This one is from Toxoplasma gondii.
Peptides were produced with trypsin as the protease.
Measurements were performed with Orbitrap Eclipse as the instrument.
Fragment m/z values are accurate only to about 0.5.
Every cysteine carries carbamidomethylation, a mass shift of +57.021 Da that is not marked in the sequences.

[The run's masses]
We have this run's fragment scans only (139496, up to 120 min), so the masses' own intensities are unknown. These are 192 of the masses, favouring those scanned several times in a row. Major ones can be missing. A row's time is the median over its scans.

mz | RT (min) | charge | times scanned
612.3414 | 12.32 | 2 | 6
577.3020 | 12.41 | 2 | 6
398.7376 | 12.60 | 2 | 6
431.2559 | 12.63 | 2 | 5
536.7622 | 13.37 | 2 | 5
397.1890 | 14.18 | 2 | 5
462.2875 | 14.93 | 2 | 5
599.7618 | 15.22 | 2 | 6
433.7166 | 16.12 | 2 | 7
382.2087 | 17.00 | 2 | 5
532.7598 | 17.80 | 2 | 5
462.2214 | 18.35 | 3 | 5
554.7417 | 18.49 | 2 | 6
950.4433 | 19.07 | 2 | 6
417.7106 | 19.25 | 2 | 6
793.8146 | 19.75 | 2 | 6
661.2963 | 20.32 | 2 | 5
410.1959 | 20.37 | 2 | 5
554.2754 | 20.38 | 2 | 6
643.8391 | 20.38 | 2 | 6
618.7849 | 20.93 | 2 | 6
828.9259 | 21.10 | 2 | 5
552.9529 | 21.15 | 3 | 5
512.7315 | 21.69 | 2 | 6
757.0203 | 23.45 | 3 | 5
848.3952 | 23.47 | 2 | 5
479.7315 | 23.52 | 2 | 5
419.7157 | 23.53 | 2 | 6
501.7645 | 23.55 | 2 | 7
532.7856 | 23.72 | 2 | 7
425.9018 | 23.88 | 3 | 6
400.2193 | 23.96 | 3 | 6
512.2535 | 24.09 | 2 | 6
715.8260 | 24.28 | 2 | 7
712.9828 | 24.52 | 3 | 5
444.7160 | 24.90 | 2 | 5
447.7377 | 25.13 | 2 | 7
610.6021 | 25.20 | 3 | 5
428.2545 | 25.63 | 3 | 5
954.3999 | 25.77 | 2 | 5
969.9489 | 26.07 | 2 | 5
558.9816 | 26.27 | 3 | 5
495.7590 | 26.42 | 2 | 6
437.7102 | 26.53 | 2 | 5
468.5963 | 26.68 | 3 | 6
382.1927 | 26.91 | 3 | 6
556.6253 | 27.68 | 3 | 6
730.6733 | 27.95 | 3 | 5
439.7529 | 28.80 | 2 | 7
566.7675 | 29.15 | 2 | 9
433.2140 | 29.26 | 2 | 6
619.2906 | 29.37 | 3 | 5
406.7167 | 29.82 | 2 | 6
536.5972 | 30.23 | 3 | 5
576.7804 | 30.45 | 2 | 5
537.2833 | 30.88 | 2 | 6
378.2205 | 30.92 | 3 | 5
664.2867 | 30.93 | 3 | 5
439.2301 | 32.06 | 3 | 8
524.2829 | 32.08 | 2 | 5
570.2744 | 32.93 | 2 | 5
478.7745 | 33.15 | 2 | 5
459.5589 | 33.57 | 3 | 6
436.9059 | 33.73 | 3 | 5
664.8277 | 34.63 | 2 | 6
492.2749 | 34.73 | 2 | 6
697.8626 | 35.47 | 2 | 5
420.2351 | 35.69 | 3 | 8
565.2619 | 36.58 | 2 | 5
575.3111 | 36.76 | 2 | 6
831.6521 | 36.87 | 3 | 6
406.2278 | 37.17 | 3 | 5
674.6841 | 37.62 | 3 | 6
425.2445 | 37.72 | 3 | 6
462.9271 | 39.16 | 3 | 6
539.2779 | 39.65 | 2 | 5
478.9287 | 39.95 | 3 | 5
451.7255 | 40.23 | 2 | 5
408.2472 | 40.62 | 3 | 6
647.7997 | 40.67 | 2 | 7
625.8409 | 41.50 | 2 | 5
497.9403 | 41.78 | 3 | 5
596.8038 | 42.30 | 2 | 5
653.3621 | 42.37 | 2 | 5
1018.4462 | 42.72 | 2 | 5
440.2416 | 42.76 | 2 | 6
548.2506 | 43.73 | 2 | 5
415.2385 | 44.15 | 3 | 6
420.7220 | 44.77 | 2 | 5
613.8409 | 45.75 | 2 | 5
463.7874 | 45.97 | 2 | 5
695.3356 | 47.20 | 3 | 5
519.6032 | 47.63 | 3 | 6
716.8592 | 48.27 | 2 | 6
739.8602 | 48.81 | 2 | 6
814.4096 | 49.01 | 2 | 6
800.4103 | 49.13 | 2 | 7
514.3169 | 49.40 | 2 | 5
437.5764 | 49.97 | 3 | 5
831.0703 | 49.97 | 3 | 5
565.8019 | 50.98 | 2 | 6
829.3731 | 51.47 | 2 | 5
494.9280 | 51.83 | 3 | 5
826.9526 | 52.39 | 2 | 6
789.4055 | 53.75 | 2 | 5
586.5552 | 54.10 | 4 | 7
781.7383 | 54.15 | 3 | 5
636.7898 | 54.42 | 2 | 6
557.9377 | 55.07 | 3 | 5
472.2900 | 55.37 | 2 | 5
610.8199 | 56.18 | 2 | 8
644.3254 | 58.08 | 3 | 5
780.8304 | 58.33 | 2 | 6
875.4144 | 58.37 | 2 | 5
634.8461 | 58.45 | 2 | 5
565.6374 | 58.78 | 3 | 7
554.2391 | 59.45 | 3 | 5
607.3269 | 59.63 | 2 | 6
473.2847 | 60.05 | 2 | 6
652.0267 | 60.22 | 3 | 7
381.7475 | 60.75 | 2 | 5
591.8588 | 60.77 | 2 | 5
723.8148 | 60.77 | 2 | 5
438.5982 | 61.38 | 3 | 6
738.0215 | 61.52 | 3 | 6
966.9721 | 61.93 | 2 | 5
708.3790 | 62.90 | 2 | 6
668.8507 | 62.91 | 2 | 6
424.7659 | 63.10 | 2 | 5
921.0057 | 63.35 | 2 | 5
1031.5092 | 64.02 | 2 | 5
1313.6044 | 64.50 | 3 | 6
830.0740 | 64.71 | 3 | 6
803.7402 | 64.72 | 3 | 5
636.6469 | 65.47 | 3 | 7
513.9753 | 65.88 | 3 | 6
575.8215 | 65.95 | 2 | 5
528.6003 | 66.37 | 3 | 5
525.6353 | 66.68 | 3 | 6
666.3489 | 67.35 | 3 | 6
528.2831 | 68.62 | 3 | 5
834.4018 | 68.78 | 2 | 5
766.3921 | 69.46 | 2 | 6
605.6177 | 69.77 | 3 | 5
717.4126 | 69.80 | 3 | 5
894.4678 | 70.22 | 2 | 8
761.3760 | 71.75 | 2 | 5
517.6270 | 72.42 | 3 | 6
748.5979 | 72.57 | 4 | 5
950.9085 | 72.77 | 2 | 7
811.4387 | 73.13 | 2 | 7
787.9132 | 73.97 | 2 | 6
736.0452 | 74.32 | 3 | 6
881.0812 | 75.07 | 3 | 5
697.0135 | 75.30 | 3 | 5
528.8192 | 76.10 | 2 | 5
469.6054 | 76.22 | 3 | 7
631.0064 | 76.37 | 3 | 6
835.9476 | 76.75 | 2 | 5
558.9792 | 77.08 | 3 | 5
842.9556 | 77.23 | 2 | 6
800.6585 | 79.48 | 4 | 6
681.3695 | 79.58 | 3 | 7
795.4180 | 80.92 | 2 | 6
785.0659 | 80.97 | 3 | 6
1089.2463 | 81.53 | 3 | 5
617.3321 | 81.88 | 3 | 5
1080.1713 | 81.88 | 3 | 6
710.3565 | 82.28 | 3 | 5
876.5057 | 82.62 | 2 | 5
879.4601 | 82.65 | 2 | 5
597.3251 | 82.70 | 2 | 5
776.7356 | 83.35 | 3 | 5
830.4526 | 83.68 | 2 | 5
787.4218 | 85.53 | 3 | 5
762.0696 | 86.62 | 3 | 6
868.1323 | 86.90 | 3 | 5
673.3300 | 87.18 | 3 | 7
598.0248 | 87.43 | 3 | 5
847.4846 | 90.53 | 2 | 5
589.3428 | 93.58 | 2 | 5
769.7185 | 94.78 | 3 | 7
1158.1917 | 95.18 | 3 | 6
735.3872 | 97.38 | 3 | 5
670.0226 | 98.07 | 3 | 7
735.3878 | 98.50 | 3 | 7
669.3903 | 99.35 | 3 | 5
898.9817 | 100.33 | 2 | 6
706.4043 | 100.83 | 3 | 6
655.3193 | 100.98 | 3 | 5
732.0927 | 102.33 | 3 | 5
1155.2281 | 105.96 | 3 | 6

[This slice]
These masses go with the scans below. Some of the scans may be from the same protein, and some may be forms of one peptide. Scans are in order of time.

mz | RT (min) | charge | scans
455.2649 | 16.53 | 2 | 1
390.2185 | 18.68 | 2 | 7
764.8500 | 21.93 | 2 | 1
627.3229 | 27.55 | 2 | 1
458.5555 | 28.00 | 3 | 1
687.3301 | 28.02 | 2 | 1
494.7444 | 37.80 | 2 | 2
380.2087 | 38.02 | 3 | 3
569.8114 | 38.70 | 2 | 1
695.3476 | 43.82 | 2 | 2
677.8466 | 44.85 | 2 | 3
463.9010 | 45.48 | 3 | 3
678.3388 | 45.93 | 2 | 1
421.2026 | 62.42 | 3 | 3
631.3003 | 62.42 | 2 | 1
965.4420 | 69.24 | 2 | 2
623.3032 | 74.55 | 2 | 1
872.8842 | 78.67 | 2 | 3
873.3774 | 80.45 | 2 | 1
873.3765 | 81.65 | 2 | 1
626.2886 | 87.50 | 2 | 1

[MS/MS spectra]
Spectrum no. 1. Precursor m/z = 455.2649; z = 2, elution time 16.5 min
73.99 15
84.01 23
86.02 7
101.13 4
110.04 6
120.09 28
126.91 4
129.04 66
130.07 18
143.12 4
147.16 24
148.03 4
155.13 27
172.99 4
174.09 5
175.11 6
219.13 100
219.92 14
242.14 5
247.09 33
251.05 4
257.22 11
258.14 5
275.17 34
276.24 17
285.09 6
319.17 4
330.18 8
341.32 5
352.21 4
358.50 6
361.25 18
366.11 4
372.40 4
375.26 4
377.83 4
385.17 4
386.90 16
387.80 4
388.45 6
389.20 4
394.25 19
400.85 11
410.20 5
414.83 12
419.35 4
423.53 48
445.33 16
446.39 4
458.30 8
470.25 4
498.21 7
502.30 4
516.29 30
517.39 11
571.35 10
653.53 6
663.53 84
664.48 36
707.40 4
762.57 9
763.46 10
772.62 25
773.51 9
Candidate: M(ox)VFAGIKK
Estimated confidence: 99%
Alternatives: none close
Interpreted peaks:
- immonium L/I, 86.02
- y1-H2O, 129.04
- y1, 147.16
- a2, 219.13
- b2, 247.09
- y2-H2O, 257.22
- y2, 275.17
- a3, 366.11
- y3, 388.45
- b3, 394.25
- y4, 445.33
- y5, 516.29
- y5 M+1, 517.39
- y6, 663.53
- y6 M+1, 664.48
- y7, 762.57
- b7, 763.46

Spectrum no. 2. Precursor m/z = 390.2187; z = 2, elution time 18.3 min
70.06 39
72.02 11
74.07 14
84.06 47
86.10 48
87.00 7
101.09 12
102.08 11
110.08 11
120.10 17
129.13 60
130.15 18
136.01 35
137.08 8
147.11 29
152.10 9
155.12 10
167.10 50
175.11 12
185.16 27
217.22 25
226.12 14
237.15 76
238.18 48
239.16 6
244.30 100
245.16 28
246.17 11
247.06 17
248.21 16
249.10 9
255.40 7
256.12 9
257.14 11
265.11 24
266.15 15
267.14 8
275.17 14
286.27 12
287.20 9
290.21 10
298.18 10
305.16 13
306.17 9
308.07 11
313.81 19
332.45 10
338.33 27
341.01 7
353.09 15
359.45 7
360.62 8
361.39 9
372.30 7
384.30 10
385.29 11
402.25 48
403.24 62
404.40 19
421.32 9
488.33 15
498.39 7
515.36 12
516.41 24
Candidate: TYIPGTK
Estimated confidence: 99%
Alternatives: none close
Interpreted peaks:
- immonium P, 70.06
- a1, 74.07
- immonium L/I, 86.10
- y1-H2O, 129.13
- immonium Y, 136.01
- y1, 147.11
- a2, 237.15
- b2-H2O, 247.06
- b2, 265.11
- y3, 305.16
- y4, 402.25
- y5-NH3, 498.39
- y5, 515.36

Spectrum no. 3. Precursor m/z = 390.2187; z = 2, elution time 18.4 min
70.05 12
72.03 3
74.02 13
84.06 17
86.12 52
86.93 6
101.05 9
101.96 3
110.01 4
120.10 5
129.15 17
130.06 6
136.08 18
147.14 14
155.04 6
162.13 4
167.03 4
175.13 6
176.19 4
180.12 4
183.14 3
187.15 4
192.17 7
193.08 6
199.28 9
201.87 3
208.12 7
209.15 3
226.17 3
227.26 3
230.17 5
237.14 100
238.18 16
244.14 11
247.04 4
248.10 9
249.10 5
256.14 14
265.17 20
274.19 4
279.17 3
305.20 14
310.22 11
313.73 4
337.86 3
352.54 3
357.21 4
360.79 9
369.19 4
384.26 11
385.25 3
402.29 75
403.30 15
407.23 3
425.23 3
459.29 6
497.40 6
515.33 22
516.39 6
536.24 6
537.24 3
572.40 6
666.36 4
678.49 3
Same precursor as scan 2 and at about the same time. Recurring here: that scan's b2, y1, y3, y4 and y5.
Candidate: TYIPGTK
Estimated confidence: 99%
Alternatives: none close
Interpreted peaks:
- immonium P, 70.05
- a1, 74.02
- immonium L/I, 86.12
- y1-H2O, 129.15
- immonium Y, 136.08
- y1, 147.14
- y2-H2O, 230.17
- a2, 237.14
- b2-H2O, 247.04
- y2, 248.10
- b2, 265.17
- y3, 305.20
- y4-H2O, 384.26
- y4, 402.29
- y4 M+1, 403.30
- y5-H2O, 497.40
- y5, 515.33
- y5 M+1, 516.39
- y6, 678.49

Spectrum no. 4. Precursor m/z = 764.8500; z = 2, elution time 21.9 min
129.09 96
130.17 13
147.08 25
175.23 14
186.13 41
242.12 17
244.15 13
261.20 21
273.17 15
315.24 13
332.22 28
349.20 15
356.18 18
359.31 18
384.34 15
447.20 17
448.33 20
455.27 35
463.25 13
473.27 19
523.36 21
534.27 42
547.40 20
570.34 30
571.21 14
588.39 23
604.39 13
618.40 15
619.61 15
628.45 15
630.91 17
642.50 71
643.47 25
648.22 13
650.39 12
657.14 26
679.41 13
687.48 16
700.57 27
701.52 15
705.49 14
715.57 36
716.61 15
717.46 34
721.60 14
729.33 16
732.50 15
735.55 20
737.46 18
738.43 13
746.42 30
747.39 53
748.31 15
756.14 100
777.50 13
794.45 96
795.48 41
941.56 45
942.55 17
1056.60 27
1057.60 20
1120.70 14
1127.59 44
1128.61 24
Candidate: ESGKADFPYSDANK
Estimated confidence: 99%
Alternatives: none close
Interpreted peaks:
- y1-H2O, 129.09
- y1, 147.08
- y2-NH3, 244.15
- y2, 261.20
- y3-NH3, 315.24
- y3, 332.22
- b4-H2O, 384.34
- y4, 447.20
- b5-H2O, 455.27
- b5, 473.27
- y5, 534.27
- b6-H2O, 570.34
- b6, 588.39
- y11++, 628.45
- y12++, 657.14
- y6-H2O, 679.41
- y13++, 700.57
- b7-H2O, 717.46
- b7, 735.55
- precursor-H2O++, 756.14
- y7-NH3, 777.50
- y7, 794.45
- y7 M+1, 795.48
- y8, 941.56
- y8 M+1, 942.55
- y9, 1056.60
- y9 M+1, 1057.60
- y10, 1127.59
- y10 M+1, 1128.61

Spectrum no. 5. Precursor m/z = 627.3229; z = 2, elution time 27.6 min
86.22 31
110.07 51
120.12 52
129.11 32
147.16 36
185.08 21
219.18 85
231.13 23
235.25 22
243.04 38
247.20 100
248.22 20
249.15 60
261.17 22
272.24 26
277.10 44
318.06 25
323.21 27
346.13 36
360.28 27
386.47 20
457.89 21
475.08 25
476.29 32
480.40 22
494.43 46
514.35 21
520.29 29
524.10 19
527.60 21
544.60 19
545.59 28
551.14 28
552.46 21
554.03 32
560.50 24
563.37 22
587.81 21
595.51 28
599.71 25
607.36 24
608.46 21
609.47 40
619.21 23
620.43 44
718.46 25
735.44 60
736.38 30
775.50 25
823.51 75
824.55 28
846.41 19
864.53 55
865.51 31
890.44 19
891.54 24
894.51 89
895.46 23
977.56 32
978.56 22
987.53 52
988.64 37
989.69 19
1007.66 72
Candidate: VFLASESSAAGSK
Estimated confidence: 99%
Alternatives: none close
Interpreted peaks:
- immonium L/I, 86.22
- immonium F, 120.12
- y1-H2O, 129.11
- y1, 147.16
- a2, 219.18
- b2, 247.20
- b3, 360.28
- y6, 520.29
- y7, 607.36
- y8, 736.38
- y9, 823.51
- y9 M+1, 824.55
- y10, 894.51
- y10 M+1, 895.46
- y11, 1007.66

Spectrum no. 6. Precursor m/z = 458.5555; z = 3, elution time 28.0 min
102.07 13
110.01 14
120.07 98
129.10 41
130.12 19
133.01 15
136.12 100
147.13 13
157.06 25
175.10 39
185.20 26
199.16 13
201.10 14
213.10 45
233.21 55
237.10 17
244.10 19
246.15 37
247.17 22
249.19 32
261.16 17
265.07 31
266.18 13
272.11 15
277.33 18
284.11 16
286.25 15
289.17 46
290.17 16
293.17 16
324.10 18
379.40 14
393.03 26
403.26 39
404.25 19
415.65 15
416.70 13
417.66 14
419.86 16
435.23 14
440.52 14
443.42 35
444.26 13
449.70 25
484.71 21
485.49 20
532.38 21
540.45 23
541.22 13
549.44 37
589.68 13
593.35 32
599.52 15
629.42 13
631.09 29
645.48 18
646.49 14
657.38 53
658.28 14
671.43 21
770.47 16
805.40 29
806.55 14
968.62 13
Candidate: LYEYCLKDNR
Estimated confidence: 99%
Alternatives: none close
Interpreted peaks:
- immonium Y, 136.12
- y1-H2O, 157.06
- y1, 175.10
- a2, 249.19
- y2-NH3, 272.11
- b2, 277.33
- y2, 289.17
- y6++, 403.26
- y7++, 484.71
- y4, 532.38
- y8++, 549.44
- y9++, 631.09
- y5, 645.48
- y6, 805.40
- y6 M+1, 806.55
- y7, 968.62

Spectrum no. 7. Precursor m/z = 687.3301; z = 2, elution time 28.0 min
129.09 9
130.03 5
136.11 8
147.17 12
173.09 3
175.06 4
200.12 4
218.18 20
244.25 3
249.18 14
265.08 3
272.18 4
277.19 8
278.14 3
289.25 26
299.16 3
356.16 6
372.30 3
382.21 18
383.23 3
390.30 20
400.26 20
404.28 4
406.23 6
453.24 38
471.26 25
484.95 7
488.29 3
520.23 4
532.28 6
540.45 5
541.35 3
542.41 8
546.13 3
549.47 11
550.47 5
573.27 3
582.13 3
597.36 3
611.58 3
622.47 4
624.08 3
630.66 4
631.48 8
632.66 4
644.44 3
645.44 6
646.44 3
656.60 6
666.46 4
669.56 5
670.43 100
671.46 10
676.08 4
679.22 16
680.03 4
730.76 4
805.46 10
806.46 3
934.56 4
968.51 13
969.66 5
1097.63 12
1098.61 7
Same neutral mass as scan 6, in a different charge state and at about the same time. The peaks in common include scan 6's y1, y2, y4, y5, y6, y7, y7++ and y8++.
Candidate: LYEYCLKDNR
Estimated confidence: 99%
Alternatives: none close
Interpreted peaks:
- immonium Y, 136.11
- y1, 175.06
- a2, 249.18
- y2-NH3, 272.18
- b2, 277.19
- y2, 289.25
- y3, 404.28
- b3, 406.23
- y7++, 484.95
- y4, 532.28
- y8++, 549.47
- y5, 645.44
- y6, 805.46
- y6 M+1, 806.46
- y7, 968.51
- y7 M+1, 969.66
- y8, 1097.63
- y8 M+1, 1098.61

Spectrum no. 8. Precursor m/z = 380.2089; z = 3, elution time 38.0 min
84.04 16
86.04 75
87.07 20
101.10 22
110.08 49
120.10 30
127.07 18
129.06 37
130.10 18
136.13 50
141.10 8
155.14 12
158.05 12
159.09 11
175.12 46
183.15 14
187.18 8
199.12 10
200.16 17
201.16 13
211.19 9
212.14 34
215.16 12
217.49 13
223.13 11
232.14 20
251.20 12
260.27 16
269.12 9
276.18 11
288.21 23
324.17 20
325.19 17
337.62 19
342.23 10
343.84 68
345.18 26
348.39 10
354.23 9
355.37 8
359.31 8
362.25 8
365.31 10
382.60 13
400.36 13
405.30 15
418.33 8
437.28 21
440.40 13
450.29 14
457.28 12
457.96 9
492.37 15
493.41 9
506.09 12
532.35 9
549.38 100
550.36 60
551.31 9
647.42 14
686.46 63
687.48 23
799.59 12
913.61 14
Candidate: AGPNLHGFIGR
Estimated confidence: 99%
Alternatives: none close
Interpreted peaks:
- immonium L/I, 86.04
- a2, 101.10
- immonium H, 110.08
- immonium F, 120.10
- b2, 129.06
- y1-NH3, 158.05
- y1, 175.12
- y2, 232.14
- b7++, 324.17
- y6++, 343.84
- y3, 345.18
- y7++, 400.36
- y8++, 457.28
- y4, 492.37
- y9++, 506.09
- y5, 549.38
- b7, 647.42
- y6, 686.46
- y6 M+1, 687.48
- y7, 799.59
- y8, 913.61

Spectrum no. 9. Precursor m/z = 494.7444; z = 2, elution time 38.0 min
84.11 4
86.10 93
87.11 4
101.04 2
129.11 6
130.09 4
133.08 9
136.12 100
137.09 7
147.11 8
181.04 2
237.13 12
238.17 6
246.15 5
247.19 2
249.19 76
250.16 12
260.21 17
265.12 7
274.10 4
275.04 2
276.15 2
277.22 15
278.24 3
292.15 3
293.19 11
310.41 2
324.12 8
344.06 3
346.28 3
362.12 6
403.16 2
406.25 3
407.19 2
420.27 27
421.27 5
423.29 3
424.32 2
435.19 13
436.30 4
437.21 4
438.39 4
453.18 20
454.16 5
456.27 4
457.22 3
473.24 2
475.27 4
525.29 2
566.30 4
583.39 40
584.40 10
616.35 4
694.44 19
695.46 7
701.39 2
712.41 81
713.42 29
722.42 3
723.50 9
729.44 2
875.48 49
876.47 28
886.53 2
Against scan 6, this peptide measures about 385.17 Da lighter. Recurring here: scan 6's b2. Shifted by that mass, divided by the ion's charge: that scan's y4 to 147.11 (y1 here), y5 to 260.21 (y2 here), y6 to 420.27 (y3 here), y7 to 583.39 (y4 here), y9++ to 438.39 (y6++ here).
Candidate: LYEYCLK
Estimated confidence: 98%
Alternatives: none close
Interpreted peaks:
- y1-H2O, 129.11
- immonium Y, 136.12
- y1, 147.11
- a2, 249.19
- y2, 260.21
- b2, 277.22
- b3, 406.25
- y3, 420.27
- y3 M+1, 421.27
- y6++, 438.39
- y4-NH3, 566.30
- y4, 583.39
- y4 M+1, 584.40
- y5-H2O, 694.44
- y5, 712.41
- y5 M+1, 713.42
- b5, 729.44
- y6, 875.48
- y6 M+1, 876.47

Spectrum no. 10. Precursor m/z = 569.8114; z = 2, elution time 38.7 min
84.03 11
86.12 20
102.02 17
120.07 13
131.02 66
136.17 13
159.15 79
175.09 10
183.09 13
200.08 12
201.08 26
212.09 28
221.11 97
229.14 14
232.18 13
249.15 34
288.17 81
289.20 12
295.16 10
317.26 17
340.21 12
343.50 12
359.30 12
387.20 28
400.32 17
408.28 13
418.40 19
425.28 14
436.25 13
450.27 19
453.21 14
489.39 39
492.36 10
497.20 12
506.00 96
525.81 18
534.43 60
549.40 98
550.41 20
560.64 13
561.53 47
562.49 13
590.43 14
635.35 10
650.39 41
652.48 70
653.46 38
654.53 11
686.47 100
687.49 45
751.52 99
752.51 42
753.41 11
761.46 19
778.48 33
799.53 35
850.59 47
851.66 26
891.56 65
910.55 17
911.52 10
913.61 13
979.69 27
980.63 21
Same neutral mass as scan 8, at another charge. Recurring here: scan 8's y2, y4, y5, y6, y7, y7++, y8 and y9++.
Candidate: AGPNLHGFIGR
Estimated confidence: 99%
Alternatives: none close
Interpreted peaks:
- immonium L/I, 86.12
- immonium F, 120.07
- y1, 175.09
- y2, 232.18
- b4, 340.21
- y7++, 400.32
- b5-NH3, 436.25
- b5, 453.21
- y4, 492.36
- y9++, 506.00
- y10++, 534.43
- y5, 549.40
- y5 M+1, 550.41
- b6, 590.43
- y6, 686.47
- y6 M+1, 687.49
- y7, 799.53
- y8, 913.61

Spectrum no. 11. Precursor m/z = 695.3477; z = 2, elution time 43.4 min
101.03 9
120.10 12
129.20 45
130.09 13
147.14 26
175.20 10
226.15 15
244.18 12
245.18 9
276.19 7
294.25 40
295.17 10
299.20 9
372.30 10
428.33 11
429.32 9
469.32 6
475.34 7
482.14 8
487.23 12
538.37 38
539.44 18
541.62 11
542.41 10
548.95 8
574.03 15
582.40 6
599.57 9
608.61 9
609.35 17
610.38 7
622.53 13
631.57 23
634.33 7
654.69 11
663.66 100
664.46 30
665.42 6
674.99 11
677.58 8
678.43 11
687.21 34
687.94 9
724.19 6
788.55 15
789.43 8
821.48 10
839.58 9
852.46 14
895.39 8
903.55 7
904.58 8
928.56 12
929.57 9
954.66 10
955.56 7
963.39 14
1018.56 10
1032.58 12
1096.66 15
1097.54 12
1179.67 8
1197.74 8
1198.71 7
Candidate: KDKDM(ox)FAPFFK
Estimated confidence: 99%
Alternatives: none close
Interpreted peaks:
- immonium F, 120.10
- y1-H2O, 129.20
- y1, 147.14
- b2-H2O, 226.15
- b2, 244.18
- y2-H2O, 276.19
- y2, 294.25
- b3, 372.30
- b4-H2O, 469.32
- b8++, 475.34
- b4, 487.23
- y4, 538.37
- y4 M+1, 539.44
- b9++, 548.95
- y9++, 574.03
- y5, 609.35
- y5 M+1, 610.38
- b10++ or y10-H2O++, 622.53
- y10++, 631.57
- b5, 634.33
- precursor-NH3++, 687.21
- b7, 852.46
- y7, 903.55
- y8, 1018.56
- b9, 1096.66
- b9 M+1, 1097.54

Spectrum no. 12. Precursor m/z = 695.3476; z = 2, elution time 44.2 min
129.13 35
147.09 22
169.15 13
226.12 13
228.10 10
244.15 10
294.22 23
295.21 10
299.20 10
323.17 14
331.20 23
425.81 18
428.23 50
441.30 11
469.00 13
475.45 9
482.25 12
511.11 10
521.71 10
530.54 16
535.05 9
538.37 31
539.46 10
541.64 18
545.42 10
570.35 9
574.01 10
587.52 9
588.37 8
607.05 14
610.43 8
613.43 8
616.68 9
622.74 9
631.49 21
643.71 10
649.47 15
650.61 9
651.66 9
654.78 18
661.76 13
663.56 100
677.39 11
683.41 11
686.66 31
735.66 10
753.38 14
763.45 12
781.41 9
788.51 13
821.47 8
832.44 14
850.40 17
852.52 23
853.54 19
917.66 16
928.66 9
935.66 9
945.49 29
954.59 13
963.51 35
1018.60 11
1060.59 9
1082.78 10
Same precursor as scan 11. Shared peaks include that scan's b2, b7, y1, y2, y4, y8, y9++ and y10++.
Candidate: KDKDM(ox)FAPFFK
Estimated confidence: 99%
Alternatives: none close
Interpreted peaks:
- y1-H2O, 129.13
- y1, 147.09
- b2-H2O, 226.12
- b2, 244.15
- y2, 294.22
- y3, 441.30
- y4, 538.37
- y4 M+1, 539.46
- y9++, 574.01
- y10++, 631.49
- precursor-H2O++, 686.66
- b6-H2O, 763.45
- b6, 781.41
- b7, 852.52
- y8, 1018.60

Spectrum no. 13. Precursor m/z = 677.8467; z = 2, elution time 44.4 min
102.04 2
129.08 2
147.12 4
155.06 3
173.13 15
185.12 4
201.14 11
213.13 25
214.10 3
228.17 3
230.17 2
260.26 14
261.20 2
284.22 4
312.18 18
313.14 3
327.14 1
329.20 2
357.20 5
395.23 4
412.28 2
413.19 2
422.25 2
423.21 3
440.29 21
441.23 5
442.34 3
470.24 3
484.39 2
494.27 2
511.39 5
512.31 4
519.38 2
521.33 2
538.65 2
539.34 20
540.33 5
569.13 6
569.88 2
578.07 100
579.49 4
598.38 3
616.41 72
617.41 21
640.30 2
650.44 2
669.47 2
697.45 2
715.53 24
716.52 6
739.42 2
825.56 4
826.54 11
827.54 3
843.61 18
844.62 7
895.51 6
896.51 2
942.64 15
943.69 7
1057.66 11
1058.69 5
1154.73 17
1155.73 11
Candidate: AEPDVQVPSGDIK
Estimated confidence: 99%
Alternatives: none close
Interpreted peaks:
- y1, 147.12
- a2, 173.13
- b2, 201.14
- y2, 260.26
- b4-H2O, 395.23
- b4, 413.19
- y8++, 422.25
- a5, 484.39
- b5-H2O, 494.27
- b5, 512.31
- y5, 519.38
- y11++, 578.07
- y6-H2O, 598.38
- y6, 616.41
- y6 M+1, 617.41
- b6, 640.30
- y7-H2O, 697.45
- y7, 715.53
- y7 M+1, 716.52
- b7, 739.42
- y8-H2O, 825.56
- y8-NH3, 826.54
- y8-NH3 M+1, 827.54
- y8, 843.61
- y8 M+1, 844.62
- a9, 895.51
- y9, 942.64
- y9 M+1, 943.69
- y10, 1057.66
- y10 M+1, 1058.69
- y11, 1154.73
- y11 M+1, 1155.73

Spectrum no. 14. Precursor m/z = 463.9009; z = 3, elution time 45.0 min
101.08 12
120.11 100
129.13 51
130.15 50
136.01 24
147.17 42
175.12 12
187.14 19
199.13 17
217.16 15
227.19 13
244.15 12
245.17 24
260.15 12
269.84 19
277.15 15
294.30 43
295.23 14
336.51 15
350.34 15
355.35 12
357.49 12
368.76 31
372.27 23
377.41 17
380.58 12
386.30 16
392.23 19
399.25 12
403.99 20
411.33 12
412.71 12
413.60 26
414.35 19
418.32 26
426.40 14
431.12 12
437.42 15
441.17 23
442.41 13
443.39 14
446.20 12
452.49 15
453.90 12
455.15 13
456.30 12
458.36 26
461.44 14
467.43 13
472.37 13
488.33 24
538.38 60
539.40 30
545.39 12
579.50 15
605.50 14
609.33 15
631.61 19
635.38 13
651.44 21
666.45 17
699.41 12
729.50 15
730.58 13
Same neutral mass as scan 11, in a different charge state, but 2 min later. Shared peaks include that scan's b2, b3, y1, y2, y4, y5 and y10++.
Candidate: KDKDM(ox)FAPFFK
Estimated confidence: 99%
Alternatives: none close
Interpreted peaks:
- immonium F, 120.11
- y1-H2O, 129.13
- y1, 147.17
- b2-NH3, 227.19
- b2, 244.15
- y2, 294.30
- b3, 372.27
- y7++, 452.49
- y4, 538.38
- y5, 609.33
- y10++, 631.61

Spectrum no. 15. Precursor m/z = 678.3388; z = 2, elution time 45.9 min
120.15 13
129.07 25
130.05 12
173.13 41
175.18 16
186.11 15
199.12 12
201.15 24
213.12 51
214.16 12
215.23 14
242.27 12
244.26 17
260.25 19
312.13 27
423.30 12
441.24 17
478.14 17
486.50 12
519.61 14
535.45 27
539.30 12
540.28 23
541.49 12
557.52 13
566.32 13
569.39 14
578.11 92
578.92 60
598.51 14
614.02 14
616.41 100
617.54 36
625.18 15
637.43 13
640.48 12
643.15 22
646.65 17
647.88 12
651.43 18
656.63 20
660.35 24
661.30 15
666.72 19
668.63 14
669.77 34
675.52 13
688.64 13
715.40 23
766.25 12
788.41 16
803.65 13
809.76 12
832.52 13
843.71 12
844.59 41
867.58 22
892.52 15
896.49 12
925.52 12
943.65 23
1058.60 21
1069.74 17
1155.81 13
Relative to scan 13, this peptide measures about 0.98 Da heavier. The peaks in common include that scan's b2, y2, y6 and y7.
Candidate: AEPDVQ(deam)VPSGDIK
Estimated confidence: 98%
Alternatives: none close
Interpreted peaks:
- y1-H2O, 129.07
- a2, 173.13
- b2, 201.15
- y2-H2O, 242.27
- y2, 260.25
- y6, 616.41
- y6 M+1, 617.54
- precursor-H2O++, 669.77
- y7, 715.40
- y8, 844.59
- a9, 896.49
- y9-H2O, 925.52
- y9, 943.65
- y10, 1058.60

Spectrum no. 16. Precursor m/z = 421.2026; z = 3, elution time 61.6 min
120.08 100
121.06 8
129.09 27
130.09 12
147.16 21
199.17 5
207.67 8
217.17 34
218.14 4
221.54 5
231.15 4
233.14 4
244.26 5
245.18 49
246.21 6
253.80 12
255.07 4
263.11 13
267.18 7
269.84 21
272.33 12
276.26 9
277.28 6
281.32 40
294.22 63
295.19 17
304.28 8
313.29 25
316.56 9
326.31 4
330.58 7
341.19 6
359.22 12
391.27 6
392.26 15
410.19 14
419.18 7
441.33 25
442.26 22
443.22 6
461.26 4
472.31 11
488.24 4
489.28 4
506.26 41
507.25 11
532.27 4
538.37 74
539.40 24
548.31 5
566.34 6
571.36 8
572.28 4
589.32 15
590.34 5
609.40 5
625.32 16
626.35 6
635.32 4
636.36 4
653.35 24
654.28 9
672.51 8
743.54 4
Relative to scan 12, the neutral mass is about 128.09 Da lighter. Recurring here: that scan's y1, y2, y3 and y4. Moved by the same mass: that scan's b6 to 653.35 (b5 here).
Candidate: DKDM(ox)FAPFFK
Estimated confidence: 99%
Alternatives: none close
Interpreted peaks:
- immonium F, 120.08
- y1-H2O, 129.09
- y1, 147.16
- b2, 244.26
- b4++, 253.80
- y4++, 269.84
- y2-H2O, 276.26
- y2, 294.22
- b3-H2O, 341.19
- b3, 359.22
- y3, 441.33
- b4-H2O, 488.24
- b4, 506.26
- b4 M+1, 507.25
- y4, 538.37
- y4 M+1, 539.40
- y5, 609.40
- b5-H2O, 635.32
- b5, 653.35
- b5 M+1, 654.28

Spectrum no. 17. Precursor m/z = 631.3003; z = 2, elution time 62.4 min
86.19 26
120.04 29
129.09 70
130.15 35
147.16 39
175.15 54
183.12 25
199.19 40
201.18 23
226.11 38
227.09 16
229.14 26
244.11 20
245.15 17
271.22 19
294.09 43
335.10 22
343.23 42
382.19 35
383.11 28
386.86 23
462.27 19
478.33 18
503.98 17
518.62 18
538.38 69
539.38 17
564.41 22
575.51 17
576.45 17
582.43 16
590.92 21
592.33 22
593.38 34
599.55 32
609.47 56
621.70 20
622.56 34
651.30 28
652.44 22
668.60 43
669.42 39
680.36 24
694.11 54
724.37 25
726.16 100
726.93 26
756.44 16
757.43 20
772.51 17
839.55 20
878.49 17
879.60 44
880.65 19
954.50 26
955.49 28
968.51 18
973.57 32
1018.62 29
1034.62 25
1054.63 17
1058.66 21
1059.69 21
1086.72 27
The same neutral mass as scan 16, at another charge. Recurring here: that scan's b2, y1, y2, y4 and y5.
Candidate: DKDM(ox)FAPFFK
Estimated confidence: 99%
Alternatives: none close
Interpreted peaks:
- immonium F, 120.04
- y1-H2O, 129.09
- y1, 147.16
- b2-H2O, 226.11
- b2, 244.11
- y2, 294.09
- a4, 478.33
- y4, 538.38
- y4 M+1, 539.38
- y5-NH3, 592.33
- y5, 609.47
- precursor-H2O++, 622.56
- b6, 724.37
- y6, 756.44
- b8, 968.51
- y8, 1018.62

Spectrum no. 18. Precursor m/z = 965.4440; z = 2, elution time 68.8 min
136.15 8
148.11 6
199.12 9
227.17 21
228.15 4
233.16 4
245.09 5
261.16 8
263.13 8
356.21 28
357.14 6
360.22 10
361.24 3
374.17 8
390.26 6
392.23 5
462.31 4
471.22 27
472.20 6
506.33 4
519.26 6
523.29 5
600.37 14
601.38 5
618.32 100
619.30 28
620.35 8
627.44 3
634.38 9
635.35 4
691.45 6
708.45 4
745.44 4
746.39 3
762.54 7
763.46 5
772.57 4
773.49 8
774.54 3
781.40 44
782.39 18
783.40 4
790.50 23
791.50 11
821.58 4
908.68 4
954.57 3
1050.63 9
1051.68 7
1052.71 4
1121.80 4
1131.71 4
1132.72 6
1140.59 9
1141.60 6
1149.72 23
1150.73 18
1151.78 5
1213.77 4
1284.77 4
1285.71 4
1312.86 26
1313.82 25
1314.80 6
Candidate: GKLYNDVPYVYPEEDE
Estimated confidence: 99%
Alternatives: none close
Interpreted peaks:
- immonium Y, 136.15
- y1, 148.11
- y2-H2O, 245.09
- y2, 263.13
- y3-H2O, 374.17
- y3, 392.23
- b4, 462.31
- y5-H2O, 600.37
- y5-H2O M+1, 601.38
- y5, 618.32
- y5 M+1, 619.30
- b6, 691.45
- a7, 762.54
- b7-H2O, 772.57
- b7-NH3, 773.49
- b7-NH3 M+1, 774.54
- y6, 781.40
- y6 M+1, 782.39
- b7, 790.50
- b7 M+1, 791.50
- b9, 1050.63
- b9 M+1, 1051.68
- b10-H2O, 1131.71
- b10-NH3, 1132.72
- y9, 1140.59
- y9 M+1, 1141.60
- b10, 1149.72
- b10 M+1, 1150.73
- a11, 1284.77
- b11, 1312.86
- b11 M+1, 1313.82

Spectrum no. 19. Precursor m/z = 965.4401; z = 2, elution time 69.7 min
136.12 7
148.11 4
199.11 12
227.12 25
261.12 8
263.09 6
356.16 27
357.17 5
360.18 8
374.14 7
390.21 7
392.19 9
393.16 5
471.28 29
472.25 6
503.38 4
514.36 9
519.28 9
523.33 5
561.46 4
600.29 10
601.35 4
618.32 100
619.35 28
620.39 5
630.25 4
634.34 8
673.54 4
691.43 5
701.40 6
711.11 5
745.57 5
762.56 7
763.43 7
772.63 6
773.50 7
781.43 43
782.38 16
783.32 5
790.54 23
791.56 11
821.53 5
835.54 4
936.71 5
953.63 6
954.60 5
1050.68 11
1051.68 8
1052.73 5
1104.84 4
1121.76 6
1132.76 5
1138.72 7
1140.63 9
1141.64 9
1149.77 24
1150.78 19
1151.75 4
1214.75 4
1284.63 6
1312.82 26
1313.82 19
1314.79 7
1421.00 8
Same precursor as scan 18. Shared peaks include scan 18's b10, b11, y1, y2, y3, y5, y6 and y9.
Candidate: GKLYNDVPYVYPEEDE
Estimated confidence: 99%
Alternatives: none close
Interpreted peaks:
- immonium Y, 136.12
- y1, 148.11
- y2, 263.09
- y3, 392.19
- y4-H2O, 503.38
- y5-H2O, 600.29
- y5, 618.32
- y5 M+1, 619.35
- b6-H2O, 673.54
- b6, 691.43
- a7, 762.56
- y6-H2O, 763.43
- b7-H2O, 772.63
- b7-NH3, 773.50
- y6, 781.43
- y6 M+1, 782.38
- b7, 790.54
- b7 M+1, 791.56
- b9, 1050.68
- b9 M+1, 1051.68
- a10, 1121.76
- b10-NH3, 1132.76
- y9, 1140.63
- b10, 1149.77
- b10 M+1, 1150.78
- b11, 1312.82
- b11 M+1, 1313.82

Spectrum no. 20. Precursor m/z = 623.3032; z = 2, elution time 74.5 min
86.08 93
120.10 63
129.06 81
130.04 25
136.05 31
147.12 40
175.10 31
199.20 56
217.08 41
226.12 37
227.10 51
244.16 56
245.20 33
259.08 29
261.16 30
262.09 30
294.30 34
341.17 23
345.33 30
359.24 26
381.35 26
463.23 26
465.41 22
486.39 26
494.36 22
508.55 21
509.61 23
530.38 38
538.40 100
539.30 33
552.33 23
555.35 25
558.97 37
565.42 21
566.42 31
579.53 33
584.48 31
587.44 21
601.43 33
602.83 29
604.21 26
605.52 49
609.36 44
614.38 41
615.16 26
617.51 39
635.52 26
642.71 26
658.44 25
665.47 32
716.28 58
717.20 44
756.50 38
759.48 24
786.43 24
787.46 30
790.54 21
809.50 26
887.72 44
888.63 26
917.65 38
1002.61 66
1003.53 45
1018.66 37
Against scan 16, the neutral mass is about 15.99 Da lighter. Recurring here: scan 16's b2, b3, y1, y2, y4 and y5.
Candidate: DKDMFAPFFK
Estimated confidence: 99%
Alternatives: none close
Interpreted peaks:
- immonium F, 120.10
- y1, 147.12
- b2-H2O, 226.12
- b2-NH3, 227.10
- b2, 244.16
- y2, 294.30
- b3-H2O, 341.17
- b3, 359.24
- y4, 538.40
- y4 M+1, 539.30
- y5, 609.36
- precursor-H2O++, 614.38
- y6, 756.50
- y7, 887.72
- y7 M+1, 888.63
- y8, 1002.61
- y8 M+1, 1003.53

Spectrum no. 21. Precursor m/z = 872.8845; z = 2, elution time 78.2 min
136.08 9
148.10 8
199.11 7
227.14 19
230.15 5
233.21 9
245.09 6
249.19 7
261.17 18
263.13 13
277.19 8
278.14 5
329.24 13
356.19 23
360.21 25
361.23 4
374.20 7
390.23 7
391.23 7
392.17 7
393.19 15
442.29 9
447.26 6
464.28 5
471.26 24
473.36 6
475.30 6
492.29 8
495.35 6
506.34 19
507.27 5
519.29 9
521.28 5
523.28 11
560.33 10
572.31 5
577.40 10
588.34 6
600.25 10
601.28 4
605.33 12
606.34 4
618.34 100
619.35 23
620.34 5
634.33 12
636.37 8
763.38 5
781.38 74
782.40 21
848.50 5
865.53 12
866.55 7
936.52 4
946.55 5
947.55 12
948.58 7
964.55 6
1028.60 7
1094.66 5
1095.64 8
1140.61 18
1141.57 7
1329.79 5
Compared with scan 19, the neutral mass is about 185.11 Da lighter. Recurring here: that scan's y1, y2, y3, y5, y6 and y9. Shifted by that mass: that scan's b6 to 506.34 (b4 here), b7 to 605.33 (b5 here), b9 to 865.53 (b7 here), b10 to 964.55 (b8 here).
Candidate: LYNDVPYVYPEEDE
Estimated confidence: 99%
Alternatives: none close
Interpreted peaks:
- immonium Y, 136.08
- y1, 148.10
- y2-H2O, 245.09
- a2, 249.19
- y2, 263.13
- b2, 277.19
- y3, 392.17
- b4, 506.34
- b4 M+1, 507.27
- y4, 521.28
- a5, 577.40
- b5-NH3, 588.34
- y5-H2O, 600.25
- b5, 605.33
- b5 M+1, 606.34
- y5, 618.34
- y5 M+1, 619.35
- y6-H2O, 763.38
- y6, 781.38
- y6 M+1, 782.40
- b7-NH3, 848.50
- b7, 865.53
- b7 M+1, 866.55
- a8, 936.52
- b8-H2O, 946.55
- b8-NH3, 947.55
- b8-NH3 M+1, 948.58
- b8, 964.55
- y9, 1140.61
- y9 M+1, 1141.57

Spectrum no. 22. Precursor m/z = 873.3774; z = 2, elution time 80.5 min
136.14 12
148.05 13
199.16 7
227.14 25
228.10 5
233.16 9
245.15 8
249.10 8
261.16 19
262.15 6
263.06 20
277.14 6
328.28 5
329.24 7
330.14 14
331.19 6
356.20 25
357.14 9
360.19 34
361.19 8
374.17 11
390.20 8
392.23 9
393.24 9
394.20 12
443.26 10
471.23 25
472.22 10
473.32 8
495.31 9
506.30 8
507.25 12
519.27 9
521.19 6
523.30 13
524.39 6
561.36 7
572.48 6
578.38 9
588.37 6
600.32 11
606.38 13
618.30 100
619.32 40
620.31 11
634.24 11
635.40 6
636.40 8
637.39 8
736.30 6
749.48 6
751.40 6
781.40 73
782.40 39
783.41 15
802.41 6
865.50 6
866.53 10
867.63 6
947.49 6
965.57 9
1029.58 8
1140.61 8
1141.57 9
Relative to scan 21, the neutral mass is about 0.99 Da heavier. Shared peaks include scan 21's b2, y1, y2, y4, y5, y6 and y9.
Candidate: LYN(deam)DVPYVYPEEDE
Estimated confidence: 95%
Alternatives: none close
Interpreted peaks:
- immonium Y, 136.14
- y1, 148.05
- y2-H2O, 245.15
- a2, 249.10
- y2, 263.06
- b2, 277.14
- y3-H2O or b3-H2O, 374.17
- y3 or b3, 392.23
- b4, 507.25
- y4, 521.19
- a5, 578.38
- b5-H2O, 588.37
- y5-H2O, 600.32
- b5, 606.38
- y5, 618.30
- y5 M+1, 619.32
- y6, 781.40
- y6 M+1, 782.40
- b7, 866.53
- b7 M+1, 867.63
- b8-H2O, 947.49
- b8, 965.57
- y9, 1140.61

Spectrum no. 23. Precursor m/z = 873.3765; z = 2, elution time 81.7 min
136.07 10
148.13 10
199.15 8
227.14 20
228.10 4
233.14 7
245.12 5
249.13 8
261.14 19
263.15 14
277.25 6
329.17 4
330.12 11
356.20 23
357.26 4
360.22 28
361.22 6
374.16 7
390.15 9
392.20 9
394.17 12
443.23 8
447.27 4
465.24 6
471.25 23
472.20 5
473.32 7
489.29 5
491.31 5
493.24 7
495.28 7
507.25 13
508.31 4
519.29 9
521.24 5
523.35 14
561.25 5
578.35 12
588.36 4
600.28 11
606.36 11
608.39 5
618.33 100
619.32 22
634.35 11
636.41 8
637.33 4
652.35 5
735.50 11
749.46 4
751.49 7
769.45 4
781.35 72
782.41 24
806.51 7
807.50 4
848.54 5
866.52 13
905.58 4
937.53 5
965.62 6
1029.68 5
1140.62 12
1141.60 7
Same precursor as scan 22. The peaks in common include scan 22's b7, b8, y1, y2, y4, y5, y6 and y9.
Candidate: LYN(deam)DVPYVYPEEDE
Estimated confidence: 95%
Alternatives: none close
Interpreted peaks:
- immonium Y, 136.07
- y1, 148.13
- y2-H2O, 245.12
- a2, 249.13
- y2, 263.15
- b2, 277.25
- y3 or b3, 392.20
- b4-H2O, 489.29
- b4, 507.25
- b4 M+1, 508.31
- y4, 521.24
- a5, 578.35
- b5-H2O, 588.36
- y5-H2O, 600.28
- b5, 606.36
- y5, 618.33
- y5 M+1, 619.32
- y6, 781.35
- y6 M+1, 782.41
- b7-H2O, 848.54
- b7, 866.52
- a8, 937.53
- b8, 965.62
- y9, 1140.62
- y9 M+1, 1141.60

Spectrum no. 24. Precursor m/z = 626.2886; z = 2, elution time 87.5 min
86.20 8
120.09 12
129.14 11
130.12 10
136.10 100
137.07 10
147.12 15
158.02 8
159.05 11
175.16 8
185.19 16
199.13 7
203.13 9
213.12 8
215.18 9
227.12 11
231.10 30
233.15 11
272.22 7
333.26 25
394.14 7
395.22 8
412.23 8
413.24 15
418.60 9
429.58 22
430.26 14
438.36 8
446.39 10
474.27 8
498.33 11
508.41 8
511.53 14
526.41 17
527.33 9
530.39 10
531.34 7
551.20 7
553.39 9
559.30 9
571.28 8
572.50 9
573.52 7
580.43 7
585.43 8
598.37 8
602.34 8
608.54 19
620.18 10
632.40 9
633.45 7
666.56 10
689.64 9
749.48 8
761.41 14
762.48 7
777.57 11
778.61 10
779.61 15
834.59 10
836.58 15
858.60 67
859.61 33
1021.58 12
Candidate: DDYPEWIWK
Estimated confidence: 99%
Alternatives: none close
Interpreted peaks:
- immonium L/I, 86.20
- y1-H2O, 129.14
- immonium Y, 136.10
- y1, 147.12
- immonium W, 159.05
- a2, 203.13
- b2-H2O, 213.12
- b2, 231.10
- y2, 333.26
- b3, 394.14
- y3, 446.39
- y7++, 511.53
- b5-H2O, 602.34
- b5, 620.18
- y4, 632.40
- y5, 761.41
- y5 M+1, 762.48
- y6, 858.60
- y6 M+1, 859.61
- y7, 1021.58

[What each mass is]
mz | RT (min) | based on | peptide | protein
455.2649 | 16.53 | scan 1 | M(ox)VFAGIKK | Cytochrome c, putative (A0A125YIF5)
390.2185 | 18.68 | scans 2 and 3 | TYIPGTK | Cytochrome c, putative (A0A125YIF5)
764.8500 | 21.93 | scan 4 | ESGKADFPYSDANK | Cytochrome c, putative (A0A125YIF5)
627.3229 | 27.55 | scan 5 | VFLASESSAAGSK | Ubiquinol-cytochrome C family reductase UQCRX/QCR9-like protein (A0A125YZ21)
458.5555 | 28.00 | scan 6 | LYEYCLKDNR | Ubiquinol-cytochrome C family reductase UQCRX/QCR9-like protein (A0A125YZ21)
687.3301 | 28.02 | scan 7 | LYEYCLKDNR | Ubiquinol-cytochrome C family reductase UQCRX/QCR9-like protein (A0A125YZ21)
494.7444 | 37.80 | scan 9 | LYEYCLK | Ubiquinol-cytochrome C family reductase UQCRX/QCR9-like protein (A0A125YZ21)
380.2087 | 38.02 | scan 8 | AGPNLHGFIGR | Cytochrome c, putative (A0A125YIF5)
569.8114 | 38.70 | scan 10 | AGPNLHGFIGR | Cytochrome c, putative (A0A125YIF5)
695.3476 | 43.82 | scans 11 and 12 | KDKDM(ox)FAPFFK | Ubiquinol-cytochrome C family reductase UQCRX/QCR9-like protein (A0A125YZ21)
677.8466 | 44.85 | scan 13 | AEPDVQVPSGDIK | Cytochrome c, putative (A0A125YIF5)
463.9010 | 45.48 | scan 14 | KDKDM(ox)FAPFFK | Ubiquinol-cytochrome C family reductase UQCRX/QCR9-like protein (A0A125YZ21)
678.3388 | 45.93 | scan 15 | AEPDVQ(deam)VPSGDIK | Cytochrome c, putative (A0A125YIF5)
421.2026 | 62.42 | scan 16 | DKDM(ox)FAPFFK | Ubiquinol-cytochrome C family reductase UQCRX/QCR9-like protein (A0A125YZ21)
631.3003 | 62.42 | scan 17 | DKDM(ox)FAPFFK | Ubiquinol-cytochrome C family reductase UQCRX/QCR9-like protein (A0A125YZ21)
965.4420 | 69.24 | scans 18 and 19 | GKLYNDVPYVYPEEDE | Ubiquinol-cytochrome C family reductase UQCRX/QCR9-like protein (A0A125YZ21)
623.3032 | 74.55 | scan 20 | DKDMFAPFFK | Ubiquinol-cytochrome C family reductase UQCRX/QCR9-like protein (A0A125YZ21)
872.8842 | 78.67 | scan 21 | LYNDVPYVYPEEDE | Ubiquinol-cytochrome C family reductase UQCRX/QCR9-like protein (A0A125YZ21)
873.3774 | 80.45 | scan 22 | LYN(deam)DVPYVYPEEDE | Ubiquinol-cytochrome C family reductase UQCRX/QCR9-like protein (A0A125YZ21)
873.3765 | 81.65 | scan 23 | LYN(deam)DVPYVYPEEDE | Ubiquinol-cytochrome C family reductase UQCRX/QCR9-like protein (A0A125YZ21)
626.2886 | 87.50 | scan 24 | DDYPEWIWK | Ubiquinol-cytochrome C family reductase UQCRX/QCR9-like protein (A0A125YZ21)

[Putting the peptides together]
- Scans 1, 2, 3, 4, 8, 10, 13 and 15: 5 peptides of Cytochrome c, putative (TGME49_219750, A0A125YIF5). These scans cover residues 4-16, 40-64 and 84-98 of its 115 residues.
- Scans 5, 6, 7, 9, 11, 12, 14, 16, 17, 18, 19, 20, 21, 22, 23 and 24: 8 peptides of Ubiquinol-cytochrome C family reductase UQCRX/QCR9-like protein (TGME49_201880, A0A125YZ21). These scans cover residues 13-25, 41-49, 56-66, 73-82 and 113-128 of its 128 residues.